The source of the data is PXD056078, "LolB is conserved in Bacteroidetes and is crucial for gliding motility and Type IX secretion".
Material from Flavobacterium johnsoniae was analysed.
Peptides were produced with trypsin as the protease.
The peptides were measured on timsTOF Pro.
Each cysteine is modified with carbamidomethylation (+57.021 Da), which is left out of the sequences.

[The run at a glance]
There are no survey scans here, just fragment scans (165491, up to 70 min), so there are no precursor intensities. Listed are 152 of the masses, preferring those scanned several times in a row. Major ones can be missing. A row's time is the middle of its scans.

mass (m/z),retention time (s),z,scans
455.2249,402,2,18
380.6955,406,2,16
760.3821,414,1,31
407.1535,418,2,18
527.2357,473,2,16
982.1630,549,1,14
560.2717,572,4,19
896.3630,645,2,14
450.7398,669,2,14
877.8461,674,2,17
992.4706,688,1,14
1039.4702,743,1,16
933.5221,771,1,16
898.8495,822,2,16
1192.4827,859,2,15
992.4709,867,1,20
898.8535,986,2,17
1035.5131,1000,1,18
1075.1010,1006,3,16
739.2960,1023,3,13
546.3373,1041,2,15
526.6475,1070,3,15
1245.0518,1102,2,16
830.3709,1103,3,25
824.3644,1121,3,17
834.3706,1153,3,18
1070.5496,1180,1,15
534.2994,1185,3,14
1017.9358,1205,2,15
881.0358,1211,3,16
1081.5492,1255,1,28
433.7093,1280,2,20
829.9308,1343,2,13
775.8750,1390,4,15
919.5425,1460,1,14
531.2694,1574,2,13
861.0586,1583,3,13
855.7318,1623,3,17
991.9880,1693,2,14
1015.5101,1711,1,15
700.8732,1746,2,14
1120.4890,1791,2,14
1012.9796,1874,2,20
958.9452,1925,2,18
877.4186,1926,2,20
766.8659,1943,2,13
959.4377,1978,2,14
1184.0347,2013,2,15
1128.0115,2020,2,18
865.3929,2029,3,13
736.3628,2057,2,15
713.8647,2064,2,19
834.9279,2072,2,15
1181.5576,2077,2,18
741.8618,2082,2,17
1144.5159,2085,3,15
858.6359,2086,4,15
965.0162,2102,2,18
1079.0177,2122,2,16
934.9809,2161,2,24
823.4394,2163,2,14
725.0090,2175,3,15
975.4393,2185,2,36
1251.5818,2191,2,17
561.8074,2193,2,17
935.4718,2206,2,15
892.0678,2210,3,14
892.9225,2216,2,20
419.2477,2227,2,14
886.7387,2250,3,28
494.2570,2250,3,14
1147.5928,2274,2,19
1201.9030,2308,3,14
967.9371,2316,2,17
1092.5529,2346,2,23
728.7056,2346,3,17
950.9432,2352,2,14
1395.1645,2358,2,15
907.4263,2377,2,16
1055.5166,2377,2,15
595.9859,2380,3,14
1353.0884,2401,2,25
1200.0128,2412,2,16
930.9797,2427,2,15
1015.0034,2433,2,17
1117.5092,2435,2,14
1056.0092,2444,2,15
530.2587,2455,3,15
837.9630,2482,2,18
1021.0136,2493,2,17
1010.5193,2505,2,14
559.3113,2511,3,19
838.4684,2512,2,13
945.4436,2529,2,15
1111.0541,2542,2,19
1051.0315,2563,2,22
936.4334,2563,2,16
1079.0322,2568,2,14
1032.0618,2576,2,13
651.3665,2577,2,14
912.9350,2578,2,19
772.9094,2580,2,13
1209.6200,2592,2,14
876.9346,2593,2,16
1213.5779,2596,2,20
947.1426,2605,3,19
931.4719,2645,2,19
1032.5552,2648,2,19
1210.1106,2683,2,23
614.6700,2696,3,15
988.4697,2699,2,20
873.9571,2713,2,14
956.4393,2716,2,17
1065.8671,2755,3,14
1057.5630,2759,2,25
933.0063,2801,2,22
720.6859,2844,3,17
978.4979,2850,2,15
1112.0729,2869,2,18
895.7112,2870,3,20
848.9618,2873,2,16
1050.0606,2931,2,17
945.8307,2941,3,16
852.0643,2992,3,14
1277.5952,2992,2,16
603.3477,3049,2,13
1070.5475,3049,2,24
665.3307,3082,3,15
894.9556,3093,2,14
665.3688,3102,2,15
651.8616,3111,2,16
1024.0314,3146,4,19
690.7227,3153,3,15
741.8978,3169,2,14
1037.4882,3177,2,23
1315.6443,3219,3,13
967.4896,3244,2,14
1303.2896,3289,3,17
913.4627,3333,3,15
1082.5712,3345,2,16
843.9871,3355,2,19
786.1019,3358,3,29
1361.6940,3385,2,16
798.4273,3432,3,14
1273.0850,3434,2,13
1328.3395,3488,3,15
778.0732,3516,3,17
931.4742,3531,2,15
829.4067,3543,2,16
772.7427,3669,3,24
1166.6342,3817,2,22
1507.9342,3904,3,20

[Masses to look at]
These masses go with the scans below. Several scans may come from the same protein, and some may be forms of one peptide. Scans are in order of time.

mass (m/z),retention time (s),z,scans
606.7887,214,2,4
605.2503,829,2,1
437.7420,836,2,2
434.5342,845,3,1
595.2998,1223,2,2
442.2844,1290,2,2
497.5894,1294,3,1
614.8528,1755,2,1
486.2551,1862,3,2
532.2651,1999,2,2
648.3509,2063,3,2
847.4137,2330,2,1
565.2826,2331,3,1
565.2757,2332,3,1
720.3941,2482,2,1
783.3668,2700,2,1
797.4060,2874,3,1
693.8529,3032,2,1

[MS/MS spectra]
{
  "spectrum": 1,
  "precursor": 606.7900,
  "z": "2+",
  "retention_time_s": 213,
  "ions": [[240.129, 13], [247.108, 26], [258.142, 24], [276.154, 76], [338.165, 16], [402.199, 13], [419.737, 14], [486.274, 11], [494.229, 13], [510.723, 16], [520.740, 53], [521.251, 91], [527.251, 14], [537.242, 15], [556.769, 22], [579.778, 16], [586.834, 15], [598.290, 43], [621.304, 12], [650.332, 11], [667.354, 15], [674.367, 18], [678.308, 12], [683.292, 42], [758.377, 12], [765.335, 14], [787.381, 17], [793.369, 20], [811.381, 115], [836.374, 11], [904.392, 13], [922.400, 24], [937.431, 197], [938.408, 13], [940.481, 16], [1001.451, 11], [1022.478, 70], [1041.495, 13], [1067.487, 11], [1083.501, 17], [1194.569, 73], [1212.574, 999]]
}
Proposed peptides:
1) TATQKYEDEK (prob. 90%)
Annotated peaks: 258.142 -> y2-H2O, 276.154 -> y2, 402.199 -> b4, 520.740 -> y8^2+, 683.292 -> y5, 793.369 -> y6-H2O, 811.381 -> y6, 922.400 -> y7-NH3, 937.431 -> b8, 1022.478 -> y8-H2O, 1212.574 -> precursor

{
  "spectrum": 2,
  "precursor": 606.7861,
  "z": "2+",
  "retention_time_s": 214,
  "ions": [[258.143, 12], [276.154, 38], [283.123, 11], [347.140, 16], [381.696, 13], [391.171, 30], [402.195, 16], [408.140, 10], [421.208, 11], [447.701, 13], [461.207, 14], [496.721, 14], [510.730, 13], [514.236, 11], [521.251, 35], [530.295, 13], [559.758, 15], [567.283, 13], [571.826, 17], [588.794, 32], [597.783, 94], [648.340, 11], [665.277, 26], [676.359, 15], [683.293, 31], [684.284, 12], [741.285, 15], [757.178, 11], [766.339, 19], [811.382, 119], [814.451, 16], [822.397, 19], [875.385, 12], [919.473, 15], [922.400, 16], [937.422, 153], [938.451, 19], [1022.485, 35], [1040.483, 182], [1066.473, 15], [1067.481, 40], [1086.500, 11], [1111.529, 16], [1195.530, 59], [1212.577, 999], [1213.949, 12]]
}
Same precursor as scan 1 and at about the same time. The peaks in common include scan 1's b4, b8, y2, y5 and y6.
Proposed peptides:
1) TATQKYEDEK (prob. 90%)
Annotated peaks: 258.143 -> y2-H2O, 276.154 -> y2, 402.195 -> b4, 408.140 -> int YED, 421.208 -> int KYE, 530.295 -> b5, 597.783 -> precursor-H2O^2+, 665.277 -> y5-H2O, 683.293 -> y5, 811.382 -> y6, 822.397 -> b7, 922.400 -> y7-NH3, 937.422 -> b8, 1022.485 -> y8-H2O, 1040.483 -> y8, 1066.473 -> b9, 1111.529 -> y9, 1212.577 -> precursor

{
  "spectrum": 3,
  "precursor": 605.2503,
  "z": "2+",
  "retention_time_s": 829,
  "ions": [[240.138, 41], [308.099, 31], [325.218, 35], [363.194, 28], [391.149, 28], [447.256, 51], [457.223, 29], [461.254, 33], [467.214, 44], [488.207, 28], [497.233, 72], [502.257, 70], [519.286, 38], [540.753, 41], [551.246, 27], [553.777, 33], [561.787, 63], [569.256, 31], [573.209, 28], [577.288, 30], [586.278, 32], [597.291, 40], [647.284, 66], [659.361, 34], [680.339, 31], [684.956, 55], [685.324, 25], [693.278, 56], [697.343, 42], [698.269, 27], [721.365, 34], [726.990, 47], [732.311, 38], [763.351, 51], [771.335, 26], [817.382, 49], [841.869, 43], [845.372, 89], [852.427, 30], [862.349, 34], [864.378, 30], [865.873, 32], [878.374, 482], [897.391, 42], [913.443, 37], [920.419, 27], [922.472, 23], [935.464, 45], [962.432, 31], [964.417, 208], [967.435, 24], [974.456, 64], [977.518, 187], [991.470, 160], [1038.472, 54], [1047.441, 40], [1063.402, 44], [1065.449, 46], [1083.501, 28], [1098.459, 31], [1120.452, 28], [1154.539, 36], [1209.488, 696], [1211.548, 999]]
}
Proposed peptides: no reliable match

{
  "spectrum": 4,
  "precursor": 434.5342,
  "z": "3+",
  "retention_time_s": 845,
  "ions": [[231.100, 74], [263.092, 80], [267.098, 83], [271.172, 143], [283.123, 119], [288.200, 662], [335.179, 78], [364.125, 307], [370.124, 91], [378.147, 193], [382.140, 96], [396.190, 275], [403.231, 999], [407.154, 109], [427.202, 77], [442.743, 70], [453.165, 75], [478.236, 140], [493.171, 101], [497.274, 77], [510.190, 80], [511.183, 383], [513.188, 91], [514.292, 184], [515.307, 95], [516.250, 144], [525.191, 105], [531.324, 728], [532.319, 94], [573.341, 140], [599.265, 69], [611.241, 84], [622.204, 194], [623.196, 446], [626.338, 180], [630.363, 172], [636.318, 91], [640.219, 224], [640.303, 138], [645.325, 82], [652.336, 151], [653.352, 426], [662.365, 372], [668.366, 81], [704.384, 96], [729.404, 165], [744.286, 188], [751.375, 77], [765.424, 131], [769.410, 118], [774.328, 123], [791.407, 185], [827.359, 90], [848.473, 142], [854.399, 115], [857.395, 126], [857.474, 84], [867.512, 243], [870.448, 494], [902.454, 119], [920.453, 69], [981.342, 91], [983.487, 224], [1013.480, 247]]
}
Proposed peptides: unidentified

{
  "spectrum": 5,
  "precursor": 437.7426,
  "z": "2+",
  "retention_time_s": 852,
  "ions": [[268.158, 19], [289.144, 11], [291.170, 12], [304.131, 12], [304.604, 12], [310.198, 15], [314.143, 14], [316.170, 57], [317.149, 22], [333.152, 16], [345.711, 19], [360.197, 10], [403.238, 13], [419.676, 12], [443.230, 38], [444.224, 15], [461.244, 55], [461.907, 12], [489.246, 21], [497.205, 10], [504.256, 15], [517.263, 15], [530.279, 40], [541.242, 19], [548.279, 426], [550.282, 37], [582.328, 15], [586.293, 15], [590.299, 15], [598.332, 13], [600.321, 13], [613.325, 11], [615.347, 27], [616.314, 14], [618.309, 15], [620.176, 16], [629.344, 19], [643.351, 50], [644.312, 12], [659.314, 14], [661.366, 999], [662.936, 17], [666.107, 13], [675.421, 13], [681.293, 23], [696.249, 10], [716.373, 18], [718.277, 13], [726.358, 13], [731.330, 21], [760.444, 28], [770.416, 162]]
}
Proposed peptides:
1) NVLSQTGR (prob. 99%)
Annotated peaks: 317.149 -> int SQT, 443.230 -> y4-H2O, 444.224 -> y4-NH3, 461.244 -> y4, 548.279 -> y5, 615.347 -> a6, 643.351 -> b6, 661.366 -> y6, 760.444 -> y7

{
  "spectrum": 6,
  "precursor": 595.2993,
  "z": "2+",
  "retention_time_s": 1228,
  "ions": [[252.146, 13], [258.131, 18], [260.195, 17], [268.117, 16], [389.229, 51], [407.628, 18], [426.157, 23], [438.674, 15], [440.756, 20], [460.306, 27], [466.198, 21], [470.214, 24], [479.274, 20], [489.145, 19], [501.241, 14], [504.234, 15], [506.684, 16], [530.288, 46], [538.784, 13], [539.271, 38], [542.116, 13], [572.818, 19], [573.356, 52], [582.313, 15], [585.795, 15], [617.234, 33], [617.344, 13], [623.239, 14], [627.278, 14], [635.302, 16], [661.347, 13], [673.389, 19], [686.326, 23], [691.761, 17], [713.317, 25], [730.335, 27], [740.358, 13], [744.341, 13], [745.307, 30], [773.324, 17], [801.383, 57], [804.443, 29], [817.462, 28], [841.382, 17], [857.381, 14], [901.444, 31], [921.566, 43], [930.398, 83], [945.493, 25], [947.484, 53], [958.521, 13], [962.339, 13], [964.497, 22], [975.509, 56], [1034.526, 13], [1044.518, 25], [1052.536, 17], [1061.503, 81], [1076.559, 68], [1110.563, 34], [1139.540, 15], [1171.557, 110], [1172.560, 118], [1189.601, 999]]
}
Proposed peptides:
1) KDEEDLAELK (prob. 90%)
Annotated peaks: 260.195 -> y2, 573.356 -> y5, 617.234 -> b5, 930.398 -> b8, 1061.503 -> y9
Probably mixed in: LTGNNTELTVK, charge 2, m/z 595.33; its peaks: 460.306 -> y4, 730.335 -> b7, 804.443 -> y7, 975.509 -> y9

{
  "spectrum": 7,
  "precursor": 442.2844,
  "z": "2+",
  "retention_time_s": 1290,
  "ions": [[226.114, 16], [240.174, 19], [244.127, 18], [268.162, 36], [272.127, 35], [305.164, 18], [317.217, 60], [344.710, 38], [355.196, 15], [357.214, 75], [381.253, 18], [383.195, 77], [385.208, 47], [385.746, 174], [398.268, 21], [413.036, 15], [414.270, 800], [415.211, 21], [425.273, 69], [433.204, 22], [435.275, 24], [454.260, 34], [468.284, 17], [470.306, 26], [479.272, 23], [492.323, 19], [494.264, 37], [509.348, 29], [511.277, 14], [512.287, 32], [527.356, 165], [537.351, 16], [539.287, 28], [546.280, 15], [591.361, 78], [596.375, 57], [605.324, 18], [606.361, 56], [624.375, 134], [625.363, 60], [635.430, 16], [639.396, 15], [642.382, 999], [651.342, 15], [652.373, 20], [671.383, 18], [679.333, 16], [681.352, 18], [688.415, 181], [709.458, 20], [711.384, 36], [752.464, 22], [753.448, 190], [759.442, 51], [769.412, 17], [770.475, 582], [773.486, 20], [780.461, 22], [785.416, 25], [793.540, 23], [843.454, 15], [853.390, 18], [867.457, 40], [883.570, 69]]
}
Proposed peptides:
1) IKDIPGIK (prob. 99%)
Annotated peaks: 317.217 -> y3, 357.214 -> b3, 381.253 -> int IPGI, 383.195 -> int DIPG, 385.746 -> y7^2+, 414.270 -> y4, 470.306 -> b4, 527.356 -> y5, 596.375 -> a6, 606.361 -> b6-H2O, 624.375 -> b6, 625.363 -> y6-NH3, 642.382 -> y6, 752.464 -> y7-H2O, 753.448 -> y7-NH3, 770.475 -> y7

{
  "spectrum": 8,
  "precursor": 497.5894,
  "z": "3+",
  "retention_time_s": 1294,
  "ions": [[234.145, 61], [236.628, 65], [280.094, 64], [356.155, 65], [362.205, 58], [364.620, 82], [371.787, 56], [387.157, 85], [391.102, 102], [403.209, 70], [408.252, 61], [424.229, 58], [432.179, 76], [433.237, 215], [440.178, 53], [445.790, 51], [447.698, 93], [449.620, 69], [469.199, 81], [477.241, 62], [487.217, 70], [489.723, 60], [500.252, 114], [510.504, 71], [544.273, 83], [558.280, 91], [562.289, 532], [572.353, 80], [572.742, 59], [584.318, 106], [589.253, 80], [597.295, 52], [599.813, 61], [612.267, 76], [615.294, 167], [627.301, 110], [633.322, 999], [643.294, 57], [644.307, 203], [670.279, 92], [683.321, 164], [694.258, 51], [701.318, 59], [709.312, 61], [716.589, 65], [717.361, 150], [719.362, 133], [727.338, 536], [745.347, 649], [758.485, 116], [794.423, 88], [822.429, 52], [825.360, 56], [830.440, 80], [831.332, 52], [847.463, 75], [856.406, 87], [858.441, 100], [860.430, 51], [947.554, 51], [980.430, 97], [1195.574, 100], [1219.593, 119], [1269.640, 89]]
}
Proposed peptides:
1) DRDLGSTIAEAQSK (prob. 99%)
Annotated peaks: 234.145 -> y2, 362.205 -> y3, 387.157 -> b3, 424.229 -> y8^2+, 433.237 -> y4, 500.252 -> b4, 544.273 -> y5-H2O, 562.289 -> y5, 633.322 -> y6, 644.307 -> b6, 727.338 -> b7-H2O, 745.347 -> b7, 830.440 -> y8-NH3, 847.463 -> y8, 858.441 -> b8, 1219.593 -> y12

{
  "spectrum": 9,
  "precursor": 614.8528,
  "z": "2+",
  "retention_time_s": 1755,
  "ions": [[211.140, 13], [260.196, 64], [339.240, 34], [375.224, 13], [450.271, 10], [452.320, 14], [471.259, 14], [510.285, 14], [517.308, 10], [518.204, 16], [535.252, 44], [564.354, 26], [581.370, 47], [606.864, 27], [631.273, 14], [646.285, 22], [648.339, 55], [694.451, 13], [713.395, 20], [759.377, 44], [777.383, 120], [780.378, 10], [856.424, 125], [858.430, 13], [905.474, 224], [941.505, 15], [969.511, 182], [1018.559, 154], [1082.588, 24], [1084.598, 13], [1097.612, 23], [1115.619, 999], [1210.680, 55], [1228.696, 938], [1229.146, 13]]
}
Proposed peptides:
1) IPLKEICDIK (prob. 99%)
Annotated peaks: 211.140 -> b2, 260.196 -> y2, 339.240 -> int PLK, 375.224 -> y3, 452.320 -> b4, 535.252 -> y4, 581.370 -> b5, 648.339 -> y5, 694.451 -> b6, 759.377 -> y6-H2O, 777.383 -> y6, 905.474 -> y7, 969.511 -> b8, 1018.559 -> y8, 1082.588 -> b9, 1097.612 -> y9-H2O, 1115.619 -> y9, 1228.696 -> precursor

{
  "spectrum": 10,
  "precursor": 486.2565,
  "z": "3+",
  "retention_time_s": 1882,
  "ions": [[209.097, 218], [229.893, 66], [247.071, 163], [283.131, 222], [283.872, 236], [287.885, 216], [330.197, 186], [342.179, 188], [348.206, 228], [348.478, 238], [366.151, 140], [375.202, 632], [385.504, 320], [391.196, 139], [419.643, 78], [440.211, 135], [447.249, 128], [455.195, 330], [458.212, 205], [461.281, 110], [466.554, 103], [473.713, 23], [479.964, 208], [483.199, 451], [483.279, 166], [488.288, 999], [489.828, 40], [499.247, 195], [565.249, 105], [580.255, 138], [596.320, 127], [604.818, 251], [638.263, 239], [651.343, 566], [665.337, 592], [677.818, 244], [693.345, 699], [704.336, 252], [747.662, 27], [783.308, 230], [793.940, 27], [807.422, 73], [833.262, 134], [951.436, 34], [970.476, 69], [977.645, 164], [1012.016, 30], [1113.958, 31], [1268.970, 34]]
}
Proposed peptides:
1) NYLKTEGYPIMK (prob. 90%)
Annotated peaks: 375.202 -> b6^2+, 391.196 -> b3, 488.288 -> y4, 651.343 -> y5

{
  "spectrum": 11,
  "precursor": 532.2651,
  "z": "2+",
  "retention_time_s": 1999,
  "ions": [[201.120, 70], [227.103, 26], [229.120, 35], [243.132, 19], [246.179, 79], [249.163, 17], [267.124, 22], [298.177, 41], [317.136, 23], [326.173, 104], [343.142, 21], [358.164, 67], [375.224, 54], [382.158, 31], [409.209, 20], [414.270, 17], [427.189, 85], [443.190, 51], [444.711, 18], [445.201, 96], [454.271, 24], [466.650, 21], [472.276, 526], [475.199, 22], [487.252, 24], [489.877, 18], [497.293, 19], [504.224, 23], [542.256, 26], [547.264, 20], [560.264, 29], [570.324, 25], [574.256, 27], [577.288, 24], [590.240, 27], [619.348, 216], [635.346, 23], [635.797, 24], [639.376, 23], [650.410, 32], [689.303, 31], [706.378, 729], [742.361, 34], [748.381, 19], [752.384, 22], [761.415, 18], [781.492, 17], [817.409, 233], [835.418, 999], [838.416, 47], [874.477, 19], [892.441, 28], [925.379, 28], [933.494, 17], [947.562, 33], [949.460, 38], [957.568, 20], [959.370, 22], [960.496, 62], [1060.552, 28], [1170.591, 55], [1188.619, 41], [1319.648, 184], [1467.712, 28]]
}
Proposed peptides:
1) DLESFPEVK (prob. 99%)
Annotated peaks: 201.120 -> a2, 227.103 -> int PE, 229.120 -> b2, 243.132 -> int LE, 246.179 -> y2, 326.173 -> int PEV, 358.164 -> b3, 375.224 -> y3, 409.209 -> y7-H2O^2+, 427.189 -> b4-H2O, 445.201 -> b4, 454.271 -> y4-H2O, 472.276 -> y4, 574.256 -> b5-H2O, 619.348 -> y5, 689.303 -> b6, 706.378 -> y6, 817.409 -> y7-H2O, 835.418 -> y7

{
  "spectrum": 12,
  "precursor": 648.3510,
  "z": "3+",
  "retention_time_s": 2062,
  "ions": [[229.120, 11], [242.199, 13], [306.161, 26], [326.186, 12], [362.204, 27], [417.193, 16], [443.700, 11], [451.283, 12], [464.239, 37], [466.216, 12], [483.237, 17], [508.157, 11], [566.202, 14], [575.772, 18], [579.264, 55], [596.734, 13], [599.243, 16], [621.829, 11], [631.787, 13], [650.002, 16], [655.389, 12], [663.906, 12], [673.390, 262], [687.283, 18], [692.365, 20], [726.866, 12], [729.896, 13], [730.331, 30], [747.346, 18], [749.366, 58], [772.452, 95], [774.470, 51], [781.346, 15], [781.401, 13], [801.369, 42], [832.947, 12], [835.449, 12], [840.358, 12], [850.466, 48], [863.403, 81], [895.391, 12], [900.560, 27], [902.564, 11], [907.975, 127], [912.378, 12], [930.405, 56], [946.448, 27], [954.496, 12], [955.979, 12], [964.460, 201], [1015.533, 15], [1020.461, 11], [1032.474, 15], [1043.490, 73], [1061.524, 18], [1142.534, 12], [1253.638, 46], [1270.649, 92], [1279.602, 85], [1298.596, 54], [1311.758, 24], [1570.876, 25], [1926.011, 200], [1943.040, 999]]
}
Proposed peptides:
1) KDEEDLAELKVPTISGAK (prob. 99%)
Annotated peaks: 362.204 -> y4, 655.389 -> y7-H2O, 663.906 -> y13^2+, 673.390 -> y7, 730.331 -> b6, 772.452 -> y8, 801.369 -> b7, 850.466 -> y16^2+, 900.560 -> y9, 907.975 -> y17^2+, 930.405 -> b8, 1043.490 -> b9, 1253.638 -> b11-NH3, 1270.649 -> b11, 1570.876 -> y15, 1943.040 -> precursor

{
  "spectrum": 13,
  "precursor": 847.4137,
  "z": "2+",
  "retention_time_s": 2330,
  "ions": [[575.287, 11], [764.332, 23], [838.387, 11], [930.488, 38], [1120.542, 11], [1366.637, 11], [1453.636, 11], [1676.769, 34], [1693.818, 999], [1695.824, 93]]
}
Proposed peptides:
1) KISMDELINQMDEK (prob. 60%)
Annotated peaks: 575.287 -> b5, 764.332 -> y6, 930.488 -> b8, 1693.818 -> precursor

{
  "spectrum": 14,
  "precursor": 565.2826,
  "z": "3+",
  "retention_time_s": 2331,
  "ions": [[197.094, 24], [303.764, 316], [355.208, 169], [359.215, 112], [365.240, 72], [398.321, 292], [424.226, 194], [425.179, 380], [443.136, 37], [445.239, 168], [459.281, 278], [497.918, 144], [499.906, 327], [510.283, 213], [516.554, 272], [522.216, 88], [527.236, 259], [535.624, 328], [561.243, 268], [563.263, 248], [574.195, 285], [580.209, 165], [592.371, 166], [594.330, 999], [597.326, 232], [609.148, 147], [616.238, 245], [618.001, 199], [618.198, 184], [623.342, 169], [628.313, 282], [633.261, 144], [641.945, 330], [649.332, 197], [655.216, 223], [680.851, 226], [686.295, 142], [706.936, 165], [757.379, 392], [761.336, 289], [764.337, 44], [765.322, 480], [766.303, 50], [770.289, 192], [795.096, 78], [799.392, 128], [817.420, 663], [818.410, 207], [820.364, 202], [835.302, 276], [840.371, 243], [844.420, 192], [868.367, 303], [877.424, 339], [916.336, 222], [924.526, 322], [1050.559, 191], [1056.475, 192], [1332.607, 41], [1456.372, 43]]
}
Proposed peptides:
1) KISMDELINQMDEK (prob. 60%)
Annotated peaks: 522.216 -> y4, 633.261 -> y5-NH3, 764.337 -> y6, 799.392 -> b7-H2O, 817.420 -> b7, 877.424 -> y7

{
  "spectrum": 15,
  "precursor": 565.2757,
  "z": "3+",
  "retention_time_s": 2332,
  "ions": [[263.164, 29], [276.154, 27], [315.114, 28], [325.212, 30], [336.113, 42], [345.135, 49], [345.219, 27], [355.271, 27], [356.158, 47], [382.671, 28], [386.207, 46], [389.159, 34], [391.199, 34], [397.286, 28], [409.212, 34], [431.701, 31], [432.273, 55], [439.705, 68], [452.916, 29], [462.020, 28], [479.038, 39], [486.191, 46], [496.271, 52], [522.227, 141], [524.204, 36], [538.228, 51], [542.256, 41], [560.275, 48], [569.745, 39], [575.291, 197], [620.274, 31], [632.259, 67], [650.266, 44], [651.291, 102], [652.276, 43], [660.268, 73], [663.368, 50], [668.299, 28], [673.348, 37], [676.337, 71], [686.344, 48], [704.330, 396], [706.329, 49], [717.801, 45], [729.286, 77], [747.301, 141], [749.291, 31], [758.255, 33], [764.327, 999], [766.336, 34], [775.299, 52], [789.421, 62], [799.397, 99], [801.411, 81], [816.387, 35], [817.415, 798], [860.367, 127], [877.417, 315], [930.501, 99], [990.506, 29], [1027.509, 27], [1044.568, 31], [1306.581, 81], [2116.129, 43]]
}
Proposed peptides:
1) KISMDELINQMDEK (prob. 90%)
Annotated peaks: 276.154 -> y2, 382.671 -> y6^2+, 409.212 -> b7^2+, 522.227 -> y4, 560.275 -> y9^2+, 575.291 -> b5, 676.337 -> a6, 704.330 -> b6, 747.301 -> y6-NH3, 764.327 -> y6, 789.421 -> a7, 799.397 -> b7-H2O, 817.415 -> b7, 877.417 -> y7, 930.501 -> b8, 990.506 -> y8, 1027.509 -> b9-NH3

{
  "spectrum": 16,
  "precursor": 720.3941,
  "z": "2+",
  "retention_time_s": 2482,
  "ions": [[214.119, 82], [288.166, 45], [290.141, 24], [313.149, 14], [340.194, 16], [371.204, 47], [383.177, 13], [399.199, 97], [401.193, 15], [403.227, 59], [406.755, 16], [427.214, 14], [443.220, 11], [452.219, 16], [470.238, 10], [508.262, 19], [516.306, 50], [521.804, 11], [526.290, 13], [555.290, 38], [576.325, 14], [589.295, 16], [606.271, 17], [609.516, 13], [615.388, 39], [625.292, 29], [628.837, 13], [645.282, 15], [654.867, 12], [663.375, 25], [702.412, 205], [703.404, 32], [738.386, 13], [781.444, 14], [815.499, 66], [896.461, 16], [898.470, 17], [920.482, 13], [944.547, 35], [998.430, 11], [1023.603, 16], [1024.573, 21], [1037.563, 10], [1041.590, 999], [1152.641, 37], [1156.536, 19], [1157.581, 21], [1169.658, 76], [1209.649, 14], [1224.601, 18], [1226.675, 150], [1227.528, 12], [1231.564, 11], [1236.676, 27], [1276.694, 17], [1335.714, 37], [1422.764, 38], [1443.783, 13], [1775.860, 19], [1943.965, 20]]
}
Proposed peptides:
1) NVGQPEISVILDR (prob. 99%)
Annotated peaks: 214.119 -> b2, 290.141 -> y2, 371.204 -> a4, 399.199 -> b4, 403.227 -> y3, 516.306 -> y4, 526.290 -> int PEISV, 576.325 -> y10-H2O^2+, 615.388 -> y5, 625.292 -> b6, 654.867 -> y12-NH3^2+, 663.375 -> y12^2+, 702.412 -> y6, 738.386 -> b7, 815.499 -> y7, 944.547 -> y8, 1023.603 -> y9-H2O, 1024.573 -> y9-NH3, 1037.563 -> b10, 1041.590 -> y9, 1152.641 -> y10-NH3, 1169.658 -> y10, 1209.649 -> y11-NH3, 1226.675 -> y11

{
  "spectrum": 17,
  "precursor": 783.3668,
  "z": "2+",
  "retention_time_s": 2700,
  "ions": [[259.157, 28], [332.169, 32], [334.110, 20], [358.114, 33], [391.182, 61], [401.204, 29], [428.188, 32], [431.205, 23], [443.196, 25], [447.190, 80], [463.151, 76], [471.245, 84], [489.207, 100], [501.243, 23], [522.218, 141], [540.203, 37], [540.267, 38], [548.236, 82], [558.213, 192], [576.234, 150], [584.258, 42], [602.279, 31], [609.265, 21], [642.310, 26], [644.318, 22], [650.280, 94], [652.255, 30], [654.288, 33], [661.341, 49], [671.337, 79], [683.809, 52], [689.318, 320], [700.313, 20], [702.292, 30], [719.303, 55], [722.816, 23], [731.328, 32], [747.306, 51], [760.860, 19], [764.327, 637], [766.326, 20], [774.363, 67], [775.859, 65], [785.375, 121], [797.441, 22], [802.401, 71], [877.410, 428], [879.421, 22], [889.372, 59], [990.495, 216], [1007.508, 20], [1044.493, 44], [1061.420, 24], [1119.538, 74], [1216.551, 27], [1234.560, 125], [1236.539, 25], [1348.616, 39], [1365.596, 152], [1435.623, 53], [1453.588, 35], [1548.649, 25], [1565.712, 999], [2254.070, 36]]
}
Relative to scan 15, the neutral mass is about 128.09 Da lighter. The peaks in common include scan 15's y4, y6, y7 and y8. Moved by the same mass: scan 15's b6 to 576.234 (b5 here), b7 to 689.318 (b6 here), b8 to 802.401 (b7 here).
Proposed peptides:
1) ISMDELINQMDEK (prob. 99%)
Annotated peaks: 332.169 -> b3, 391.182 -> y3, 447.190 -> b4, 463.151 -> int SMDE, 471.245 -> int DELI, 522.218 -> y4, 548.236 -> a5, 558.213 -> b5-H2O, 576.234 -> b5, 609.265 -> y10-NH3^2+, 650.280 -> y5, 689.318 -> b6, 747.306 -> y6-NH3, 764.327 -> y6, 774.363 -> precursor-H2O^2+, 802.401 -> b7, 877.410 -> y7, 990.495 -> y8, 1044.493 -> b9, 1119.538 -> y9, 1216.551 -> y10-H2O, 1234.560 -> y10, 1365.596 -> y11, 1435.623 -> y12-NH3, 1565.712 -> precursor

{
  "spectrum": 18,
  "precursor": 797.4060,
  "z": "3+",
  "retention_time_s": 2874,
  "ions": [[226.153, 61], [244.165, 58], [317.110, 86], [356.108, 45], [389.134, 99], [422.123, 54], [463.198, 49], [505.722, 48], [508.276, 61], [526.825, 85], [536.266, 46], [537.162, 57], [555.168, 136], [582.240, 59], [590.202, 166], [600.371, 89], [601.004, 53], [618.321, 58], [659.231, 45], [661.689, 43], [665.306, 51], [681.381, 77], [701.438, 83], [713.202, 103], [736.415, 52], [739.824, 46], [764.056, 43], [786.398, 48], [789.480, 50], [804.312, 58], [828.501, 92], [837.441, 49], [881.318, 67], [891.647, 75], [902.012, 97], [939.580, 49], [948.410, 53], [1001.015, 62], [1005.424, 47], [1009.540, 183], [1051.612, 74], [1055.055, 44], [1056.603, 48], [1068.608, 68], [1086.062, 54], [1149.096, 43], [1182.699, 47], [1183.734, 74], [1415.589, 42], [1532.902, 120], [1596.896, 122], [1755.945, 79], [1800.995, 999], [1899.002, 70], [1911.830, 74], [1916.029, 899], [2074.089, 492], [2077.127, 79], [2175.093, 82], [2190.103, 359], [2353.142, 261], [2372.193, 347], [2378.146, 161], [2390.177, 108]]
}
Proposed peptides:
1) SNDGTDPNGFGFIQLQVDLKPK (prob. 90%)
Annotated peaks: 226.153 -> y2-H2O, 244.165 -> y2, 317.110 -> b3, 590.202 -> b6, 600.371 -> y5, 1051.612 -> y9-NH3, 1086.062 -> y20-H2O^2+, 1532.902 -> y13, 1800.995 -> y16, 1899.002 -> y17-NH3, 1916.029 -> y17, 2074.089 -> y19

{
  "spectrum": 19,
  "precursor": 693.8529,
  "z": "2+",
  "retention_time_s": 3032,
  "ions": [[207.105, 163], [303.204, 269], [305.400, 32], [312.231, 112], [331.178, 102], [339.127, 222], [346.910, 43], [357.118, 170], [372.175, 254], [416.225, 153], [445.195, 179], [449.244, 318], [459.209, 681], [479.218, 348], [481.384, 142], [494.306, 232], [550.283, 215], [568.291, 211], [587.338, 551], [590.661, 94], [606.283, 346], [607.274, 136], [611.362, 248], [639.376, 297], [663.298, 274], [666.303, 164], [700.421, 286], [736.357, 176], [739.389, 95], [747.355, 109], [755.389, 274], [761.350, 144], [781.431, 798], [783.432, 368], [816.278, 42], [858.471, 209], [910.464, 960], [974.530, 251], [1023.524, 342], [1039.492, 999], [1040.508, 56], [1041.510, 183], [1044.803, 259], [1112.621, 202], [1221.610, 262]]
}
Proposed peptides:
1) FSLEESIFMGVK (prob. 40%)
Annotated peaks: 303.204 -> y3, 372.175 -> int LEE, 459.209 -> int SLEE, 568.291 -> y10-NH3^2+, 606.283 -> b5, 781.431 -> y7, 910.464 -> y8, 1221.610 -> y11-H2O

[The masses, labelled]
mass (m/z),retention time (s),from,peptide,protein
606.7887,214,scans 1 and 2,TATQKYEDEK,"Heavy metal efflux pump, CzcA family (A5FGC2)"
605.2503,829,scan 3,unassigned,-
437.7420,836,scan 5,NVLSQTGR,"Heavy metal efflux pump, CzcA family (A5FGC2)"
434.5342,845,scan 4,unassigned,-
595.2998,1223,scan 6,KDEEDLAELK,"Heavy metal efflux pump, CzcA family (A5FGC2)"
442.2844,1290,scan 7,IKDIPGIK,"Heavy metal efflux pump, CzcA family (A5FGC2)"
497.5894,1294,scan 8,DRDLGSTIAEAQSK,"Heavy metal efflux pump, CzcA family (A5FGC2)"
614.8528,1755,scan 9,IPLKEICDIK,"Heavy metal efflux pump, CzcA family (A5FGC2)"
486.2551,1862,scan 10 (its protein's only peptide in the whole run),NYLKTEGYPIMK,Alpha-L-fucosidase (A0A1J7BY64) (rests on one peptide)
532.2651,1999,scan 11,DLESFPEVK,"Heavy metal efflux pump, CzcA family (A5FGC2)"
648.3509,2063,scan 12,KDEEDLAELKVPTISGAK,"Heavy metal efflux pump, CzcA family (A5FGC2)"
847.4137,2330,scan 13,KISMDELINQMDEK (uncertain),"Heavy metal efflux pump, CzcA family (A5FGC2), if the peptide is right"
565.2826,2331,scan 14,KISMDELINQMDEK (uncertain),"Heavy metal efflux pump, CzcA family (A5FGC2), if the peptide is right"
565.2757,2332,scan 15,KISMDELINQMDEK,"Heavy metal efflux pump, CzcA family (A5FGC2)"
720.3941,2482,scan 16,NVGQPEISVILDR,"Heavy metal efflux pump, CzcA family (A5FGC2)"
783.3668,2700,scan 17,ISMDELINQMDEK,"Heavy metal efflux pump, CzcA family (A5FGC2)"
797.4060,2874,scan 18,SNDGTDPNGFGFIQLQVDLKPK,"Heavy metal efflux pump, CzcA family (A5FGC2)"
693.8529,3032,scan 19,FSLEESIFMGVK (only a guess),"Heavy metal efflux pump, CzcA family (A5FGC2), if the peptide is right"

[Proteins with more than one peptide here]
- Scans 1, 2, 5, 6, 7, 8, 9, 11, 12, 15, 16, 17 and 18: 12 peptides of Heavy metal efflux pump, CzcA family (Fjoh_2731, A5FGC2). These scans cover residues 591-629, 635-648, 701-708, 715-727, 752-761, 775-802 and 827-840 of its 1032 residues. Scans 13, 14 and 19 may belong here too.